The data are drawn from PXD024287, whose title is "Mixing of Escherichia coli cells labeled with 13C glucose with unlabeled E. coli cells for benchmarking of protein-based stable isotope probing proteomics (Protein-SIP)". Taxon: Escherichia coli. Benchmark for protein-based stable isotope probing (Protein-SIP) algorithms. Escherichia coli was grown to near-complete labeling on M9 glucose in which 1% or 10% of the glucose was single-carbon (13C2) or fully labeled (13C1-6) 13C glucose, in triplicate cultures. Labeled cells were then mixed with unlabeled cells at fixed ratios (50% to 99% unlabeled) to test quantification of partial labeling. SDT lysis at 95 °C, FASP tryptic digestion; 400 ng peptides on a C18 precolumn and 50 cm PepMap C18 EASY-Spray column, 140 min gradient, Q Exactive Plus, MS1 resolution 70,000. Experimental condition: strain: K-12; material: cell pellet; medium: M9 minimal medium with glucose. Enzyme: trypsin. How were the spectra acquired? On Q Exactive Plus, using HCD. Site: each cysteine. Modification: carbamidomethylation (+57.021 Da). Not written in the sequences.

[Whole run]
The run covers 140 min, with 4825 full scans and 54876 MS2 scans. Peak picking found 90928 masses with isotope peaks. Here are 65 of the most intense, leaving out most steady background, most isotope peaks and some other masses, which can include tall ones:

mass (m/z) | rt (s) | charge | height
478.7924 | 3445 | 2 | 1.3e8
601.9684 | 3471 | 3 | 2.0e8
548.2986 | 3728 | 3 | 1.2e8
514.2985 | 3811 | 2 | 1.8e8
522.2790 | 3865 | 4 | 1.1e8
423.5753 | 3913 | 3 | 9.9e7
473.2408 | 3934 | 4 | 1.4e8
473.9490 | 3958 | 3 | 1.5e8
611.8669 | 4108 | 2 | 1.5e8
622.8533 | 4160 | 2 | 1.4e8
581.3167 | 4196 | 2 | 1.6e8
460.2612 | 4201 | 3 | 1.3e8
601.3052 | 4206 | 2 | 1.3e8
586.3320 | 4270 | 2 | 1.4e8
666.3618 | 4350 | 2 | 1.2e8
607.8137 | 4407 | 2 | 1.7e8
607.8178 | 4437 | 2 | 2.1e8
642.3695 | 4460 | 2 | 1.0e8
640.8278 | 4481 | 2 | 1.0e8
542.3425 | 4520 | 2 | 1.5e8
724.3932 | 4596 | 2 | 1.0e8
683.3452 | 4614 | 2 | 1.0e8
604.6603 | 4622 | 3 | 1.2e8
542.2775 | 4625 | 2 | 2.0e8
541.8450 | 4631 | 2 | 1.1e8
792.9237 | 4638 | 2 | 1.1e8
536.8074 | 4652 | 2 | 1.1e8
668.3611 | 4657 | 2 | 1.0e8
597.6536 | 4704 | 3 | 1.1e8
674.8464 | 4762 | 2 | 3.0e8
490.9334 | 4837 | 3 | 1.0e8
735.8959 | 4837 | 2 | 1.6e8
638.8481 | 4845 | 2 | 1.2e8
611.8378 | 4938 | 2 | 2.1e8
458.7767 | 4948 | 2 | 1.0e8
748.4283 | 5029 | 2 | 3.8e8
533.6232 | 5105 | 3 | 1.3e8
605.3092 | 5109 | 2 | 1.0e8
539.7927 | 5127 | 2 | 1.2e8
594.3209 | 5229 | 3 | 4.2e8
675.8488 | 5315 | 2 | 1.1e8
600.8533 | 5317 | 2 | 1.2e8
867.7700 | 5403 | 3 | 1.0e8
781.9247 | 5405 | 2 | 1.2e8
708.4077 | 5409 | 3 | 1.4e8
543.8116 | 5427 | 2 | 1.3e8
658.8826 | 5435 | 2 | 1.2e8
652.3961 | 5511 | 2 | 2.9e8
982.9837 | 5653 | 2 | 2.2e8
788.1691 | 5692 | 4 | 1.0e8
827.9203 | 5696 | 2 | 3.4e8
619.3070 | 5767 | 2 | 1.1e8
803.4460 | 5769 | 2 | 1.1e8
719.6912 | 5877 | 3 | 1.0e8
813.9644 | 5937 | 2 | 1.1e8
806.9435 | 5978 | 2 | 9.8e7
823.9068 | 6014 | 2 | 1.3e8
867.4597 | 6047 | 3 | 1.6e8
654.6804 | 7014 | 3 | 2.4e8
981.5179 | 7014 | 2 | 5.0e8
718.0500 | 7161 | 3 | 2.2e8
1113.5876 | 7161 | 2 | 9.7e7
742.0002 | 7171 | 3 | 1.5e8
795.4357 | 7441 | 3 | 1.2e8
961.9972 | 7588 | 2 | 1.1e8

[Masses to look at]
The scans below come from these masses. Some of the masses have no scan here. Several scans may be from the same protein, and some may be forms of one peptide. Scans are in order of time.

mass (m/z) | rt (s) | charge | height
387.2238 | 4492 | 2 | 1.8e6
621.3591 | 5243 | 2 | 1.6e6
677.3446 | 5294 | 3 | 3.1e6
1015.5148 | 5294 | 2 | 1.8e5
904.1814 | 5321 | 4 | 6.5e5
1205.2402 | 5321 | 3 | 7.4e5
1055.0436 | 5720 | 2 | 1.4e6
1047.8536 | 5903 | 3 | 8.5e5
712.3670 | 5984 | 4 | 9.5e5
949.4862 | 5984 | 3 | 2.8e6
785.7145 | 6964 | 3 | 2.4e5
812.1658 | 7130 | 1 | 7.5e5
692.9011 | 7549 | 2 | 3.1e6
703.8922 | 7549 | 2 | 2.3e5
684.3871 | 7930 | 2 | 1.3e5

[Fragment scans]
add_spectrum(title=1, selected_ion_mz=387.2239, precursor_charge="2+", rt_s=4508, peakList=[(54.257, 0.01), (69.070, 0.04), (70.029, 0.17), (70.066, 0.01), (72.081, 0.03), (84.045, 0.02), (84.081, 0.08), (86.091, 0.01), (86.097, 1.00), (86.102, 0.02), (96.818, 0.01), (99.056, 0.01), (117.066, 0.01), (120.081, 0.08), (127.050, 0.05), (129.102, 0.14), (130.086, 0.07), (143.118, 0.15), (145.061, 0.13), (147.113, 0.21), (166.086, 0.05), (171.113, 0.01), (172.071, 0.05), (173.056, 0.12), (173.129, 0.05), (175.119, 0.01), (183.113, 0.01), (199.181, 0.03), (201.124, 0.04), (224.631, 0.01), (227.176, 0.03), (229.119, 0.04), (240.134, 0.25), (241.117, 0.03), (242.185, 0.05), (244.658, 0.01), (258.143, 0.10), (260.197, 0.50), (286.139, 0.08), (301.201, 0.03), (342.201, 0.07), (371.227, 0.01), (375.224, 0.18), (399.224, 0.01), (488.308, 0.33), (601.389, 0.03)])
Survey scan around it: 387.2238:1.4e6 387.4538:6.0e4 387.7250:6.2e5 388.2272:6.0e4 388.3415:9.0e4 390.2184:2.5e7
Suggested sequence: VADLEVK
Assignment confidence: strong, 85%
Peak annotations: 147.11 [y1], 375.22 [y3], 488.31 [y4], 244.66 [y4++], 171.11 [b2], 286.14 [b3], 399.22 [b4], 129.10 [y1-H2O], 130.09 [y1-NH3], 143.12 [a2], 258.14 [a3], 371.23 [a4], 201.12 [int(DL-CO)], 229.12 [int(DL)], 342.20 [int(LEV)], 72.08 [Imm-V], 84.05 [Imm-E-H2O], 84.08 [Imm-K-NH3], 86.10 [Imm-L/I]

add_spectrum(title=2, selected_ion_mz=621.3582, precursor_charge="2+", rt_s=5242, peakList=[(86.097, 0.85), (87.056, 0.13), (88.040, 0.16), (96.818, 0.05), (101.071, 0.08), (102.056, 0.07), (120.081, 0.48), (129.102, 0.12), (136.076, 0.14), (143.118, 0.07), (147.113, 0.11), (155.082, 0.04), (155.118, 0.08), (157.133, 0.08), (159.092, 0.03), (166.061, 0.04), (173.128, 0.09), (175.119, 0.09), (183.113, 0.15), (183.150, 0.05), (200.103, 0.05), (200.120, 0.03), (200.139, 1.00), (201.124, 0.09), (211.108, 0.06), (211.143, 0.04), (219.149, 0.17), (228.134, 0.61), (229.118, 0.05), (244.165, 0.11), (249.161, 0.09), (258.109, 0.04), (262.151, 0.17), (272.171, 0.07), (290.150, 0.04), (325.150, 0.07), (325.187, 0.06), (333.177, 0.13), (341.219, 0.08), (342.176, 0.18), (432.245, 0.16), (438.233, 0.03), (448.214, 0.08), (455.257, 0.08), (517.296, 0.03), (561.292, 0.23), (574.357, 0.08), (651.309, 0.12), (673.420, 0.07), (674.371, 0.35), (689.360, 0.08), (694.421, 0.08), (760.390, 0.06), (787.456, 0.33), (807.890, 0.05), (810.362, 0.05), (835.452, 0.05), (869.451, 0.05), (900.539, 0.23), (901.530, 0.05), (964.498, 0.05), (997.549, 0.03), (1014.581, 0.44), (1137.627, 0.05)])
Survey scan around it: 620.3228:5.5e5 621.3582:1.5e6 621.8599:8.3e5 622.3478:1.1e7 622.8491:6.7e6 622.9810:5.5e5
Suggested sequence: NLNLLLEVGEK
Assignment confidence: very strong, 99%
Peak annotations: 147.11 [y1], 333.18 [y3], 432.25 [y4], 561.29 [y5], 674.37 [y6], 787.46 [y7], 900.54 [y8], 1014.58 [y9], 228.13 [b2], 342.18 [b3], 455.26 [b4], 129.10 [y1-H2O], 997.55 [y9-NH3], 211.11 [b2-NH3], 325.15 [b3-NH3], 438.23 [b4-NH3], 87.06 [a1], 200.14 [a2], 201.12 [int(EV-CO)], 229.12 [int(EV)], 341.22 [int(LNL)], 86.10 [Imm-L/I], 102.06 [Imm-E]

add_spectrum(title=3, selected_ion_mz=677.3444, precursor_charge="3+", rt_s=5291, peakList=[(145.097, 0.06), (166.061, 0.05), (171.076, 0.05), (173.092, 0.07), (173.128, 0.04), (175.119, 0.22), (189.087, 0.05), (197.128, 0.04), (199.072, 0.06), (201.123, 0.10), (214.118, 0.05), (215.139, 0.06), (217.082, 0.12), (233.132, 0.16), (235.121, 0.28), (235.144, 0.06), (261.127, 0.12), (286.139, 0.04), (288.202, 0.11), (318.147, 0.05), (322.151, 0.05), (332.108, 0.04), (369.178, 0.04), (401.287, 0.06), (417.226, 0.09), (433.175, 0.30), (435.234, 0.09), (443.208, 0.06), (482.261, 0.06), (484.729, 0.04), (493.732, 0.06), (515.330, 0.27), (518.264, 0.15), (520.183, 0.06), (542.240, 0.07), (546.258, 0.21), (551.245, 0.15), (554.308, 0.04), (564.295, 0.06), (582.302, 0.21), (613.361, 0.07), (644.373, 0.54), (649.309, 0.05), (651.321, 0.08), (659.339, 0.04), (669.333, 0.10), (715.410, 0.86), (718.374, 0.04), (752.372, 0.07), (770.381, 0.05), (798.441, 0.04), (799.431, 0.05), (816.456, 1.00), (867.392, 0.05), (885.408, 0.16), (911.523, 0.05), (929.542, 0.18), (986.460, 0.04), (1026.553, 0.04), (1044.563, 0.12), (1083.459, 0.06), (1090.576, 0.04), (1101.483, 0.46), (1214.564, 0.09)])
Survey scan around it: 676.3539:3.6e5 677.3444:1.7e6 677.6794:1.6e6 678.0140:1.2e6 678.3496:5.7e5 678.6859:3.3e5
Suggested sequence: PHSLFSTDTDLTAENLLR
Assignment confidence: very strong, 98%
Peak annotations: 175.12 [y1], 288.20 [y2], 401.29 [y3], 515.33 [y4], 644.37 [y5], 715.41 [y6], 816.46 [y7], 929.54 [y8], 1044.56 [y9], 235.12 [b2], 322.15 [b3], 435.23 [b4], 582.30 [b5], 669.33 [b6], 770.38 [b7], 885.41 [b8], 443.21 [b8++], 986.46 [b9], 493.73 [b9++], 1101.48 [b10], 551.25 [b10++], 1214.56 [b11], 798.44 [y7-H2O], 799.43 [y7-NH3], 911.52 [y8-H2O], 1026.55 [y9-H2O], 417.23 [b4-H2O], 564.30 [b5-H2O], 651.32 [b6-H2O], 752.37 [b7-H2O], 867.39 [b8-H2O], 484.73 [b9-H2O++], 542.24 [b10-H2O++], 649.31 [b12-H2O++], 554.31 [a5], 145.10 [int(TA-CO)], 171.08 [int(ST-H2O)], 173.09 [int(TA)], 173.13 [int(SL-CO)], 189.09 [int(ST)], 197.13 [int(LT-H2O)], 199.07 [int(TD-H2O)], 201.12 [int(SL)], 215.14 [int(LT)], 217.08 [int(TD)], 332.11 [int(DTD)]

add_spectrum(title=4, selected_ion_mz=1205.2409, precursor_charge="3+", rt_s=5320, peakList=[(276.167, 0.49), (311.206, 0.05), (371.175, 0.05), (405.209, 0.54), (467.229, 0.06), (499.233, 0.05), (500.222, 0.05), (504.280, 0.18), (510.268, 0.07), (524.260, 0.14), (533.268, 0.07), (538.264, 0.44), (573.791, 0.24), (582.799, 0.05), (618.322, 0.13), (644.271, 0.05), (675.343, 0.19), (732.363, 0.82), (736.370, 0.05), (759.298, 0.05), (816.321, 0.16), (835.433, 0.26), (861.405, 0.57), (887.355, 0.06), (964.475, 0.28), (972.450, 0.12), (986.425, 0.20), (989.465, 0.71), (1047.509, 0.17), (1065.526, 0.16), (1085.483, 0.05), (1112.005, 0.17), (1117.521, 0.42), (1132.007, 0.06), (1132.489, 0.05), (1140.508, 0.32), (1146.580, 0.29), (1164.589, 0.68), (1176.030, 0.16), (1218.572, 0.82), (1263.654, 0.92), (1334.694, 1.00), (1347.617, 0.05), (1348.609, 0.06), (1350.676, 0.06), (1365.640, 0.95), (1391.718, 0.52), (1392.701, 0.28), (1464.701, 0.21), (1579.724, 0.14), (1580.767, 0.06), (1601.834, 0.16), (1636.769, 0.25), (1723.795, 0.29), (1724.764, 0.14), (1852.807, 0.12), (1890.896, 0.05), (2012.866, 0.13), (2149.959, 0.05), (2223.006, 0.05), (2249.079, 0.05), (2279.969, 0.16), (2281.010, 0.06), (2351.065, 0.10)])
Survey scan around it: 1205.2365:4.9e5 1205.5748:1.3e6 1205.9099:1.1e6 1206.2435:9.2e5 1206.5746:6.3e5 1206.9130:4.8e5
Suggested sequence: SLEHAPTVETVVAGPLCESGDVFTQQEGGNVETR
Assignment confidence: very strong, 99%
Peak annotations: 276.17 [y2], 405.21 [y3], 504.28 [y4], 618.32 [y5], 675.34 [y6], 732.36 [y7], 861.41 [y8], 989.47 [y9], 1117.52 [y10], 1218.57 [y11], 1365.64 [y12], 1464.70 [y13], 1579.72 [y14], 1636.77 [y15], 1723.80 [y16], 2012.87 [y18], 2223.01 [y20], 1112.01 [y20++], 1140.51 [y21++], 2351.07 [y22], 1176.03 [y22++], 467.23 [b4], 538.26 [b5], 736.37 [b7], 835.43 [b8], 964.48 [b9], 1065.53 [b10], 533.27 [b10++], 1164.59 [b11], 582.80 [b11++], 1263.65 [b12], 1334.69 [b13], 1391.72 [b14], 1601.83 [b16], 2249.08 [b22], 972.45 [y9-NH3], 1347.62 [y12-H2O], 1348.61 [y12-NH3], 1132.01 [y21-NH3++], 1047.51 [b10-H2O], 524.26 [b10-H2O++], 1146.58 [b11-H2O], 573.79 [b11-H2O++], 510.27 [a5], 371.18 [int(PLC)], 644.27 [int(PLCESG)]

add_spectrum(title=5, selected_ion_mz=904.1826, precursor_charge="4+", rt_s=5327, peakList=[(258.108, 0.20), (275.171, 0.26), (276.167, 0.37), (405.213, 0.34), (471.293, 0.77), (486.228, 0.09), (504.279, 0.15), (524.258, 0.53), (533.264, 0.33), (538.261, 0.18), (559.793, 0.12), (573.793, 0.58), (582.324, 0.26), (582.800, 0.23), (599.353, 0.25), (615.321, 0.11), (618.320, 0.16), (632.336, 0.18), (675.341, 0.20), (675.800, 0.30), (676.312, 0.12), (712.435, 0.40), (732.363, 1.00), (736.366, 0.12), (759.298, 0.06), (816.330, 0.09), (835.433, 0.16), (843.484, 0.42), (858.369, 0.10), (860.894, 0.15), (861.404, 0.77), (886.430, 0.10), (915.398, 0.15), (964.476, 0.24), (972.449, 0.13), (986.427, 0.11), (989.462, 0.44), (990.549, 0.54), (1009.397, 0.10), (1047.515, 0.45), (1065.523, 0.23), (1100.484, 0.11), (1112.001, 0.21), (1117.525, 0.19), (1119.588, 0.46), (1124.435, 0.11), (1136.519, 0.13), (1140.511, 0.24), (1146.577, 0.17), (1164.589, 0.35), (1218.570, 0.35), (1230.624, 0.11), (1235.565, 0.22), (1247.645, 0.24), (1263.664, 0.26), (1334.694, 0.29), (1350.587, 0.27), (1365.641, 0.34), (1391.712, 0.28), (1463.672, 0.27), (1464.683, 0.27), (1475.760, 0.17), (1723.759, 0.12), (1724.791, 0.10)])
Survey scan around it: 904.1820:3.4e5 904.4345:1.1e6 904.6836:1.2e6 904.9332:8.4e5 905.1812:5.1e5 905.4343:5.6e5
Same neutral mass as scan 4, in a different charge state and at about the same time. The peaks in common include scan 4's y7, y8, y9, y10, y11, y12, y20++ and y21++.
Suggested sequence: SLEHAPTVETVVAGPLCESGDVFTQQEGGNVETR
Assignment confidence: very strong, 99%
Peak annotations: 276.17 [y2], 405.21 [y3], 504.28 [y4], 618.32 [y5], 675.34 [y6], 732.36 [y7], 861.40 [y8], 989.46 [y9], 1117.53 [y10], 1218.57 [y11], 1365.64 [y12], 1112.00 [y20++], 1140.51 [y21++], 538.26 [b5], 736.37 [b7], 835.43 [b8], 964.48 [b9], 1065.52 [b10], 533.26 [b10++], 1164.59 [b11], 582.80 [b11++], 1263.66 [b12], 632.34 [b12++], 1334.69 [b13], 1391.71 [b14], 972.45 [y9-NH3], 486.23 [y9-H2O++], 1100.48 [y10-NH3], 1047.52 [b10-H2O], 524.26 [b10-H2O++], 1146.58 [b11-H2O], 573.79 [b11-H2O++], 258.11 [int(QE)]

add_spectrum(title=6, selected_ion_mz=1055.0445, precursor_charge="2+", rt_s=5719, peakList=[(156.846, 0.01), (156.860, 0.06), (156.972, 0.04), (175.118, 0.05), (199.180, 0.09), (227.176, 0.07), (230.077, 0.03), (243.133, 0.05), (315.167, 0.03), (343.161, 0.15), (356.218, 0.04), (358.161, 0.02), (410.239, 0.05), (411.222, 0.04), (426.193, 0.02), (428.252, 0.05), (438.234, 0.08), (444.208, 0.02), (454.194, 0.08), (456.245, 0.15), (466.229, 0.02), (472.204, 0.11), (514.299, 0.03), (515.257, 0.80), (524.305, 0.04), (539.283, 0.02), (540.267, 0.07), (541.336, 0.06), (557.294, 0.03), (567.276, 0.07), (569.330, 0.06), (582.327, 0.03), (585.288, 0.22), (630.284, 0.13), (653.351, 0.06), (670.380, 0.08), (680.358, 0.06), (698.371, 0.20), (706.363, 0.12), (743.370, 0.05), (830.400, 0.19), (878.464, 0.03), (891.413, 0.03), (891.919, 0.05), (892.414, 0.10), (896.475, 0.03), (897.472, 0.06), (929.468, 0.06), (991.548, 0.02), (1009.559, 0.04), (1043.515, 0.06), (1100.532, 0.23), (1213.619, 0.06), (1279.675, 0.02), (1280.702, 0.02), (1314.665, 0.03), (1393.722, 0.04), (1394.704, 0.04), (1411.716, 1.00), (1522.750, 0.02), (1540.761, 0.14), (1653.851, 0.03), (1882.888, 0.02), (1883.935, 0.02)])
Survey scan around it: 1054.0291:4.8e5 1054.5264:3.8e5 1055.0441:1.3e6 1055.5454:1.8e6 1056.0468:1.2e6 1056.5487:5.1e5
Suggested sequence: ILGGDLEPTLGNVSLDPNER
Assignment confidence: very strong, 99%
Peak annotations: 175.12 [y1], 515.26 [y4], 630.28 [y5], 743.37 [y6], 830.40 [y7], 929.47 [y8], 1043.52 [y9], 1100.53 [y10], 1213.62 [y11], 1314.67 [y12], 1411.72 [y13], 706.36 [y13++], 1540.76 [y14], 1653.85 [y15], 227.18 [b2], 456.25 [b5], 569.33 [b6], 698.37 [b7], 896.48 [b9], 1009.56 [b10], 1522.75 [y14-H2O], 438.23 [b5-H2O], 680.36 [b7-H2O], 878.46 [b9-H2O], 991.55 [b10-H2O], 199.18 [a2], 428.25 [a5], 541.34 [a6], 670.38 [a7], 230.08 [int(GGD)], 243.13 [int(LE)], 343.16 [int(LGGD)], 358.16 [int(DLE)], 582.33 [int(PTLGNV)]

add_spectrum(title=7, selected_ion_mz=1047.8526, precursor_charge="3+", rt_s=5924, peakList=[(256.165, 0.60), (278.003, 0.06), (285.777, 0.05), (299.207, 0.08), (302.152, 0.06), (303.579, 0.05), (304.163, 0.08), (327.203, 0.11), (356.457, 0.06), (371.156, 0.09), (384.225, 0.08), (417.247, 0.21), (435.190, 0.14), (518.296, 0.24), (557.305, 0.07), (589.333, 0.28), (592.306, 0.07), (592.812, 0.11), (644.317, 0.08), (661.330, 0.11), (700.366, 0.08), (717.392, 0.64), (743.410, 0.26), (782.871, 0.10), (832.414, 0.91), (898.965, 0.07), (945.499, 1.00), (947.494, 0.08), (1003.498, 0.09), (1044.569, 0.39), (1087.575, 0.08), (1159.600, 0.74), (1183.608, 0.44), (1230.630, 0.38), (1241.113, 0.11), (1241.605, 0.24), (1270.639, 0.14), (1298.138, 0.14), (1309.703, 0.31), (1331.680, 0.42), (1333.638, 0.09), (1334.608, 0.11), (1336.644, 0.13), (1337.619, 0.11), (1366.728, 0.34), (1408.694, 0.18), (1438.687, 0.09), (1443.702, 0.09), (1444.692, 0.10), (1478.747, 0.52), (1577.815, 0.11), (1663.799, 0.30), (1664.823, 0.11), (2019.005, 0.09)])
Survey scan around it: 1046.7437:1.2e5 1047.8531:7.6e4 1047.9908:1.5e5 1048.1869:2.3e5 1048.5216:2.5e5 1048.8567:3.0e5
Suggested sequence: ALAAGYNPQTHPDDIVFTADVIDQATLER
Assignment confidence: very strong, 99%
Peak annotations: 304.16 [y2], 417.25 [y3], 518.30 [y4], 589.33 [y5], 717.39 [y6], 832.41 [y7], 945.50 [y8], 1044.57 [y9], 1159.60 [y10], 1230.63 [y11], 1331.68 [y12], 1478.75 [y13], 1577.82 [y14], 1241.11 [y22++], 1298.14 [y23++], 1443.70 [y26++], 256.17 [b3], 327.20 [b4], 384.23 [b5], 661.33 [b7], 1336.64 [b13], 782.87 [b15++], 1663.80 [b16], 700.37 [y6-NH3], 299.21 [a4], 435.19 [int(FTAD)], 1241.61 [y22++ M+1]

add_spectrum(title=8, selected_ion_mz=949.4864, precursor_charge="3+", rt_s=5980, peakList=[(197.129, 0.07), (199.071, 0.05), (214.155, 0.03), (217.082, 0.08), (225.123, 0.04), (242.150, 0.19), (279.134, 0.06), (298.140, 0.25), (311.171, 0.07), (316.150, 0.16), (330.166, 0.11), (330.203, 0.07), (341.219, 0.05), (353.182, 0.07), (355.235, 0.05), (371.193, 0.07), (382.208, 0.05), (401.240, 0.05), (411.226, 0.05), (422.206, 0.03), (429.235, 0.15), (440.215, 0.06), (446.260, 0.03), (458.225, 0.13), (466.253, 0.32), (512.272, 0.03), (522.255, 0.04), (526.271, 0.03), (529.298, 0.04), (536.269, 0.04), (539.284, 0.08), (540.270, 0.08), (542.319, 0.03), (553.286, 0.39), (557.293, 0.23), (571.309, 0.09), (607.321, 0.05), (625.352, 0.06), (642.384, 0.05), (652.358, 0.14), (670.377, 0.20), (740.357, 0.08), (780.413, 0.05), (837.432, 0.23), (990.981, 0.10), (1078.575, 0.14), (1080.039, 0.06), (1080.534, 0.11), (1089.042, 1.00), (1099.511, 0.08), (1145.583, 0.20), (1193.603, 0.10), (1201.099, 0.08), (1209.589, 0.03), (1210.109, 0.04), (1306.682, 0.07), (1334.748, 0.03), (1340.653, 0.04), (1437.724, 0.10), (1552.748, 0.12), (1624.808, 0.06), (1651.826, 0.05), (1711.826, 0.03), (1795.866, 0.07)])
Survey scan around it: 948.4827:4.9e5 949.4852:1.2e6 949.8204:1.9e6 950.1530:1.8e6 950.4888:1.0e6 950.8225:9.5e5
Suggested sequence: VSELQIPVNAGSVDMLDQLGQVSPGHR
Assignment confidence: very strong, 99%
Peak annotations: 466.25 [y4], 553.29 [y5], 652.36 [y6], 780.41 [y7], 837.43 [y8], 1078.58 [y10], 1193.60 [y11], 1306.68 [y12], 1437.72 [y13], 1552.75 [y14], 1651.83 [y15], 1795.87 [y17], 990.98 [y19++], 1089.04 [y21++], 1145.58 [y22++], 316.15 [b3], 429.24 [b4], 557.29 [b5], 670.38 [b6], 1080.04 [y21-H2O++], 1080.53 [y21-NH3++], 1201.10 [y23-NH3++], 298.14 [b3-H2O], 411.23 [b4-H2O], 539.28 [b5-H2O], 540.27 [b5-NH3], 401.24 [a4], 529.30 [a5], 642.38 [a6], 197.13 [int(PV)], 199.07 [int(SE-H2O)], 214.16 [int(LQ-CO)], 217.08 [int(SE)], 242.15 [int(LQ)], 311.17 [int(PVN)], 330.17 [int(SEL)], 353.18 [int(ELQ-H2O)], 355.24 [int(LQI)], 371.19 [int(ELQ)], 382.21 [int(PVNA)], 458.23 [int(SELQ)]

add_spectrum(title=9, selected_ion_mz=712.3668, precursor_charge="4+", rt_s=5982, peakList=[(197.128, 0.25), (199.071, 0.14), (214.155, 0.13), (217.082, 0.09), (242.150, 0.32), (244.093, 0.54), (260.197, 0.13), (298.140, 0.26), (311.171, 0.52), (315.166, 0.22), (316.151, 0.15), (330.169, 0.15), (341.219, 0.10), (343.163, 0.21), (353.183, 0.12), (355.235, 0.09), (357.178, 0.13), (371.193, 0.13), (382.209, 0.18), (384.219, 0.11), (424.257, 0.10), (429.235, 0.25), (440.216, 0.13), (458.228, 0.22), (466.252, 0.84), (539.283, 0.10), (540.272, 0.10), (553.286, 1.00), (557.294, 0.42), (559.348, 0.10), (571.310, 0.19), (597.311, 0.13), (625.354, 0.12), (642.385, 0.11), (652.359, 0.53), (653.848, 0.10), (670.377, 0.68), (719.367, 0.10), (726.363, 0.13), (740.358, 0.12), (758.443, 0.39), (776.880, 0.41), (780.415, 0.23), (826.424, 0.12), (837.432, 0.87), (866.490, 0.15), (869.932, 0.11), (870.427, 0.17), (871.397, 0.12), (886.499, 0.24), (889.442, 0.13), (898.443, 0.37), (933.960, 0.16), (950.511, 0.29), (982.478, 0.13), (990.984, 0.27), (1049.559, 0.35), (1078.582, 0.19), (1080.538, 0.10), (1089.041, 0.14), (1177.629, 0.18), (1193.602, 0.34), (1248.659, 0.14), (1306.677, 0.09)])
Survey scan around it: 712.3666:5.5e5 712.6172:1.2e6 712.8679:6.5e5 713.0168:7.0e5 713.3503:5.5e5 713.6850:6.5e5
The same neutral mass as scan 8, in a different charge state and at about the same time. Recurring here: that scan's y6, y7, y8, y10, y11, y12, y19++ and y21++.
Suggested sequence: VSELQIPVNAGSVDMLDQLGQVSPGHR
Assignment confidence: very strong, 99%
Peak annotations: 466.25 [y4], 553.29 [y5], 652.36 [y6], 780.42 [y7], 837.43 [y8], 950.51 [y9], 1078.58 [y10], 1193.60 [y11], 597.31 [y11++], 1306.68 [y12], 653.85 [y12++], 719.37 [y13++], 776.88 [y14++], 826.42 [y15++], 869.93 [y16++], 898.44 [y17++], 933.96 [y18++], 990.98 [y19++], 1089.04 [y21++], 726.36 [y21+++], 316.15 [b3], 429.24 [b4], 557.29 [b5], 670.38 [b6], 866.49 [b8], 889.44 [y17-H2O++], 982.48 [y19-NH3++], 1080.54 [y21-NH3++], 298.14 [b3-H2O], 539.28 [b5-H2O], 540.27 [b5-NH3], 1177.63 [b12-H2O], 642.39 [a6], 197.13 [int(PV)], 199.07 [int(SE-H2O)], 214.16 [int(LQ-CO)], 217.08 [int(SE)], 242.15 [int(LQ)], 311.17 [int(PVN)], 315.17 [int(QVS)], 353.18 [int(ELQ-H2O)], 355.24 [int(LQI)], 357.18 [int(LDQ)], 371.19 [int(ELQ)], 382.21 [int(PVNA)], 424.26 [int(IPVN)], 458.23 [int(SELQ)], 870.43 [y16++ M+1]
Probable co-eluting peptide: DAGVMAASWAQYQAQDALIK, charge 3, m/z 713.02; its peaks: 244.09 [b3], 260.20 [y2], 343.16 [b4], 559.35 [y5], 758.44 [y7], 886.50 [y8], 1049.56 [y9], 1248.66 [y11]

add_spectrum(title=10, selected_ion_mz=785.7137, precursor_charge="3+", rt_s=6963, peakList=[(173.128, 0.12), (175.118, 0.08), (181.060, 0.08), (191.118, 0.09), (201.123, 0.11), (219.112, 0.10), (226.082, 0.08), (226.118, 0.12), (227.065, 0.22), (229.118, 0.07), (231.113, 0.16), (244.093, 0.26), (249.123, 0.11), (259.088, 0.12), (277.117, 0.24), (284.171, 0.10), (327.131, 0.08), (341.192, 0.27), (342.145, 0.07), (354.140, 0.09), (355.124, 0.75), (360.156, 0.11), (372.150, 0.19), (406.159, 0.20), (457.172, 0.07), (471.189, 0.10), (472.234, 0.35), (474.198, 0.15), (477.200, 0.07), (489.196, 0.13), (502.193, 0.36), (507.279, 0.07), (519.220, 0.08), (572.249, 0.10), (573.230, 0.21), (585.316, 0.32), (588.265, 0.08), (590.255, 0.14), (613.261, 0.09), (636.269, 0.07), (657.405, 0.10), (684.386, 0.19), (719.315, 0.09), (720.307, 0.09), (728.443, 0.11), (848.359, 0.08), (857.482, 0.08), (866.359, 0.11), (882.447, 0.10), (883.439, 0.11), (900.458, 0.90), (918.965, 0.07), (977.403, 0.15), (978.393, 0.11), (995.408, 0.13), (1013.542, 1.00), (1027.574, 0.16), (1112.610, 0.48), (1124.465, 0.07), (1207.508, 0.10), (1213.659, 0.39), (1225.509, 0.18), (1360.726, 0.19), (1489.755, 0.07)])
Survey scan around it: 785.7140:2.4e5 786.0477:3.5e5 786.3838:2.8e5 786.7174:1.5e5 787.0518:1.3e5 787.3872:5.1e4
Suggested sequence: QDQFAFEEFTVLDTVIMGHK
Assignment confidence: very strong, 99%
Peak annotations: 284.17 [y2], 341.19 [y3], 472.23 [y4], 585.32 [y5], 684.39 [y6], 900.46 [y8], 1013.54 [y9], 507.28 [y9++], 1112.61 [y10], 1213.66 [y11], 1360.73 [y12], 883.44 [y15++], 918.97 [y16++], 244.09 [b2], 372.15 [b3], 519.22 [b4], 590.26 [b5], 866.36 [b7], 995.41 [b8], 882.45 [y8-H2O], 226.08 [b2-H2O], 227.07 [b2-NH3], 354.14 [b3-H2O], 355.12 [b3-NH3], 502.19 [b4-NH3], 572.25 [b5-H2O], 573.23 [b5-NH3], 719.32 [b6-H2O], 848.36 [b7-H2O], 977.40 [b8-H2O], 1124.47 [b9-H2O], 1225.51 [b10-H2O], 173.13 [int(TV-CO)], 191.12 [int(FA-CO)], 201.12 [int(TV)], 219.11 [int(FA)], 229.12 [int(LD)], 231.11 [int(FT-H2O)], 249.12 [int(FT)], 277.12 [int(FE)], 406.16 [int(FEE)], 477.20 [int(AFEE)]

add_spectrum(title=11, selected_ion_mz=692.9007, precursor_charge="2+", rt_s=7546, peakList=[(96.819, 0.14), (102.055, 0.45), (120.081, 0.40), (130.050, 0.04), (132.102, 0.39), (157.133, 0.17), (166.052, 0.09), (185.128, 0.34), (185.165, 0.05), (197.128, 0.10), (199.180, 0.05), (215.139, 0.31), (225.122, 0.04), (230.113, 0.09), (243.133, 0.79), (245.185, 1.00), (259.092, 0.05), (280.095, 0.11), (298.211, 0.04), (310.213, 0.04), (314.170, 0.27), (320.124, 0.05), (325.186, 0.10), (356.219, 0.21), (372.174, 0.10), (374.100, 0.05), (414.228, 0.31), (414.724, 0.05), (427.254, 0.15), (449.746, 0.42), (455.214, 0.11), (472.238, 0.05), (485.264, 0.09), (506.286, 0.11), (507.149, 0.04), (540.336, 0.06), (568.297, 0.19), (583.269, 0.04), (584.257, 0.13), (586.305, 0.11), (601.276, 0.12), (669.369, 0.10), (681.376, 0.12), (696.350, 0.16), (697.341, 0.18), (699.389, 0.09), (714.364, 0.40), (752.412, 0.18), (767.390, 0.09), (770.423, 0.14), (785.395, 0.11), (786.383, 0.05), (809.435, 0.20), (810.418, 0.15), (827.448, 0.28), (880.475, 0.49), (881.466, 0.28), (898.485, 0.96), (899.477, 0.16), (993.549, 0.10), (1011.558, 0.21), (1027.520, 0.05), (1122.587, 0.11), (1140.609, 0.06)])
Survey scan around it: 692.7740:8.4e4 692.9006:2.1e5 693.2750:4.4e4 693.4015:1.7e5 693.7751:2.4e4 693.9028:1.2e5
Suggested sequence: QTIEELLALELL
Assignment confidence: very strong, 99%
Peak annotations: 132.10 [y1], 245.19 [y2], 230.11 [b2], 472.24 [b4], 601.28 [b5], 714.36 [b6], 827.45 [b7], 898.49 [b8], 1140.61 [b10], 356.22 [y3-H2O], 540.34 [y5-H2O], 325.19 [b3-H2O], 455.21 [b4-NH3], 583.27 [b5-H2O], 584.26 [b5-NH3], 696.35 [b6-H2O], 697.34 [b6-NH3], 809.44 [b7-H2O], 810.42 [b7-NH3], 880.48 [b8-H2O], 881.47 [b8-NH3], 993.55 [b9-H2O], 157.13 [int(LA-CO)], 185.13 [int(LA)], 197.13 [int(TI-H2O)], 215.14 [int(TI)], 225.12 [int(IE-H2O)], 243.13 [int(IE)], 259.09 [int(EE)], 298.21 [int(LLA)], 314.17 [int(ALE)], 372.17 [int(IEE)], 427.25 [int(ELLA)], 102.06 [Imm-E]

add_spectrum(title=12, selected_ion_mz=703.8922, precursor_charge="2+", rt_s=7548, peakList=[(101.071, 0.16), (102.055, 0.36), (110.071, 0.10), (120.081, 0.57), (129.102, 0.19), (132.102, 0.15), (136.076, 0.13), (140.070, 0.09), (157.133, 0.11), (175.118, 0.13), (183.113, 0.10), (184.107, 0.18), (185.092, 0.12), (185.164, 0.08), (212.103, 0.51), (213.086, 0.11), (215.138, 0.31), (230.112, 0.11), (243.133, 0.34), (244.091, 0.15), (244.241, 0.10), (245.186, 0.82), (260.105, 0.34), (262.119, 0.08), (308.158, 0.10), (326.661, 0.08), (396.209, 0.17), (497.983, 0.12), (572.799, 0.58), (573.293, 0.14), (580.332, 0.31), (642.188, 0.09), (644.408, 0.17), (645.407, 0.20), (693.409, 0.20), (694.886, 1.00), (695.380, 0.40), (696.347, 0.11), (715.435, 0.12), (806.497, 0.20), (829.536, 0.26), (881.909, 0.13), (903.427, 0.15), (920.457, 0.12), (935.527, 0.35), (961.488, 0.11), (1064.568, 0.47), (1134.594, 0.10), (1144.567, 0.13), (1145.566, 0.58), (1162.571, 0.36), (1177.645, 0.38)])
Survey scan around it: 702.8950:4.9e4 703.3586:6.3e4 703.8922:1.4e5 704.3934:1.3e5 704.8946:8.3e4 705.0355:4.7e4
Relative to scan 11, this peptide measures about 21.98 Da heavier. Shared peaks include that scan's b2, y1 and y2.
Suggested sequence: QTIEELLALELL with a sodium ion in place of a proton (+21.982 Da) (unlocalised)
Assignment confidence: strong, 90%
Peak annotations: 132.10 [y1], 245.19 [y2], 396.21 [y3], 580.33 [y5], 693.41 [y6], 806.50 [y7], 935.53 [y8], 1064.57 [y9], 230.11 [b2], 212.10 [b2-H2O], 213.09 [b2-NH3], 696.35 [b6-H2O], 1144.57 [b10-H2O], 1145.57 [b10-NH3], 101.07 [a1], 694.89 [prec-H2O++], 695.38 [prec-NH3++], 215.14 [int(TI)], 243.13 [int(IE)], 102.06 [Imm-E]

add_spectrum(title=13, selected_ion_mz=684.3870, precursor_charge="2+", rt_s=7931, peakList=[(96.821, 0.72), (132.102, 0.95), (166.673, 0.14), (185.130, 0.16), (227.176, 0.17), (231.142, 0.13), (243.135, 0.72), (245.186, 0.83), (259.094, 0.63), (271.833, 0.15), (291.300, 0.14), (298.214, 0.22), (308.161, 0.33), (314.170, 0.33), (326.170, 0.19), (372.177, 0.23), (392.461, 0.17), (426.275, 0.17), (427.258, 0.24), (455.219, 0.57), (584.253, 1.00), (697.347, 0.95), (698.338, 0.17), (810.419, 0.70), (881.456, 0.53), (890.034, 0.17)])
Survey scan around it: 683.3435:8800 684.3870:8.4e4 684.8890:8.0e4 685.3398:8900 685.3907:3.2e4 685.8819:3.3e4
Against scan 11, this peptide measures about 17.03 Da lighter. Shared peaks include scan 11's y1 and y2. Shifted by that mass: scan 11's b4 to 455.22, b5 to 584.25, b6 to 697.35, b7 to 810.42, b8 to 881.46.
Suggested sequence: (pyro)-QTIEELLALELL
Assignment confidence: very strong, 99%
Peak annotations: 132.10 [y1], 245.19 [y2], 326.17 [b3], 455.22 [b4], 584.25 [b5], 697.35 [b6], 810.42 [b7], 881.46 [b8], 227.18 [y2-H2O], 308.16 [b3-H2O], 185.13 [int(LA)], 243.14 [int(IE)], 259.09 [int(EE)], 298.21 [int(LLA)], 314.17 [int(ALE)], 372.18 [int(IEE)], 427.26 [int(ELLA)]

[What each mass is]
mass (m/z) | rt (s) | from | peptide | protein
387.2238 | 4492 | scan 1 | VADLEVK | ybiT
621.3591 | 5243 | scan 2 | NLNLLLEVGEK | ybiT
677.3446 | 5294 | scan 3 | PHSLFSTDTDLTAENLLR | lysA
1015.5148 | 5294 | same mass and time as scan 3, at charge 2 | PHSLFSTDTDLTAENLLR | lysA
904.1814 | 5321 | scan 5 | SLEHAPTVETVVAGPLCESGDVFTQQEGGNVETR | lysA
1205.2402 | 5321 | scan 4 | SLEHAPTVETVVAGPLCESGDVFTQQEGGNVETR | lysA
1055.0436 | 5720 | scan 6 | ILGGDLEPTLGNVSLDPNER | ybiT
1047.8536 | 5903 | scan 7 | ALAAGYNPQTHPDDIVFTADVIDQATLER | lysA
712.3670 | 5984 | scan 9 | VSELQIPVNAGSVDMLDQLGQVSPGHR | lysA
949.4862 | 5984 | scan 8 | VSELQIPVNAGSVDMLDQLGQVSPGHR | lysA
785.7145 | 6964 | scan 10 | QDQFAFEEFTVLDTVIMGHK | ybiT
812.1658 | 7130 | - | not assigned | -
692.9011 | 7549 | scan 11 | QTIEELLALELL | lysA
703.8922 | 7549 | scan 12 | QTIEELLALELL + a sodium ion in place of a proton (+21.982 Da) (site open) | lysA
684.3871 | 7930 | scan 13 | (pyro)-QTIEELLALELL | lysA

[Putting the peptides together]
- Scans 1, 2, 6 and 10: 4 peptides of Probable ATP-binding protein YbiT (ybiT, P0A9U5). These scans cover residues 46-65, 71-90, 116-122 and 337-347 of its 530 residues.
- Scans 3, 4, 5, 7, 8, 9, 11, 12 and 13: 5 peptides of Diaminopimelate decarboxylase (lysA, P00861). These scans cover residues 2-19, 83-138, 326-359 and 409-420 of its 420 residues.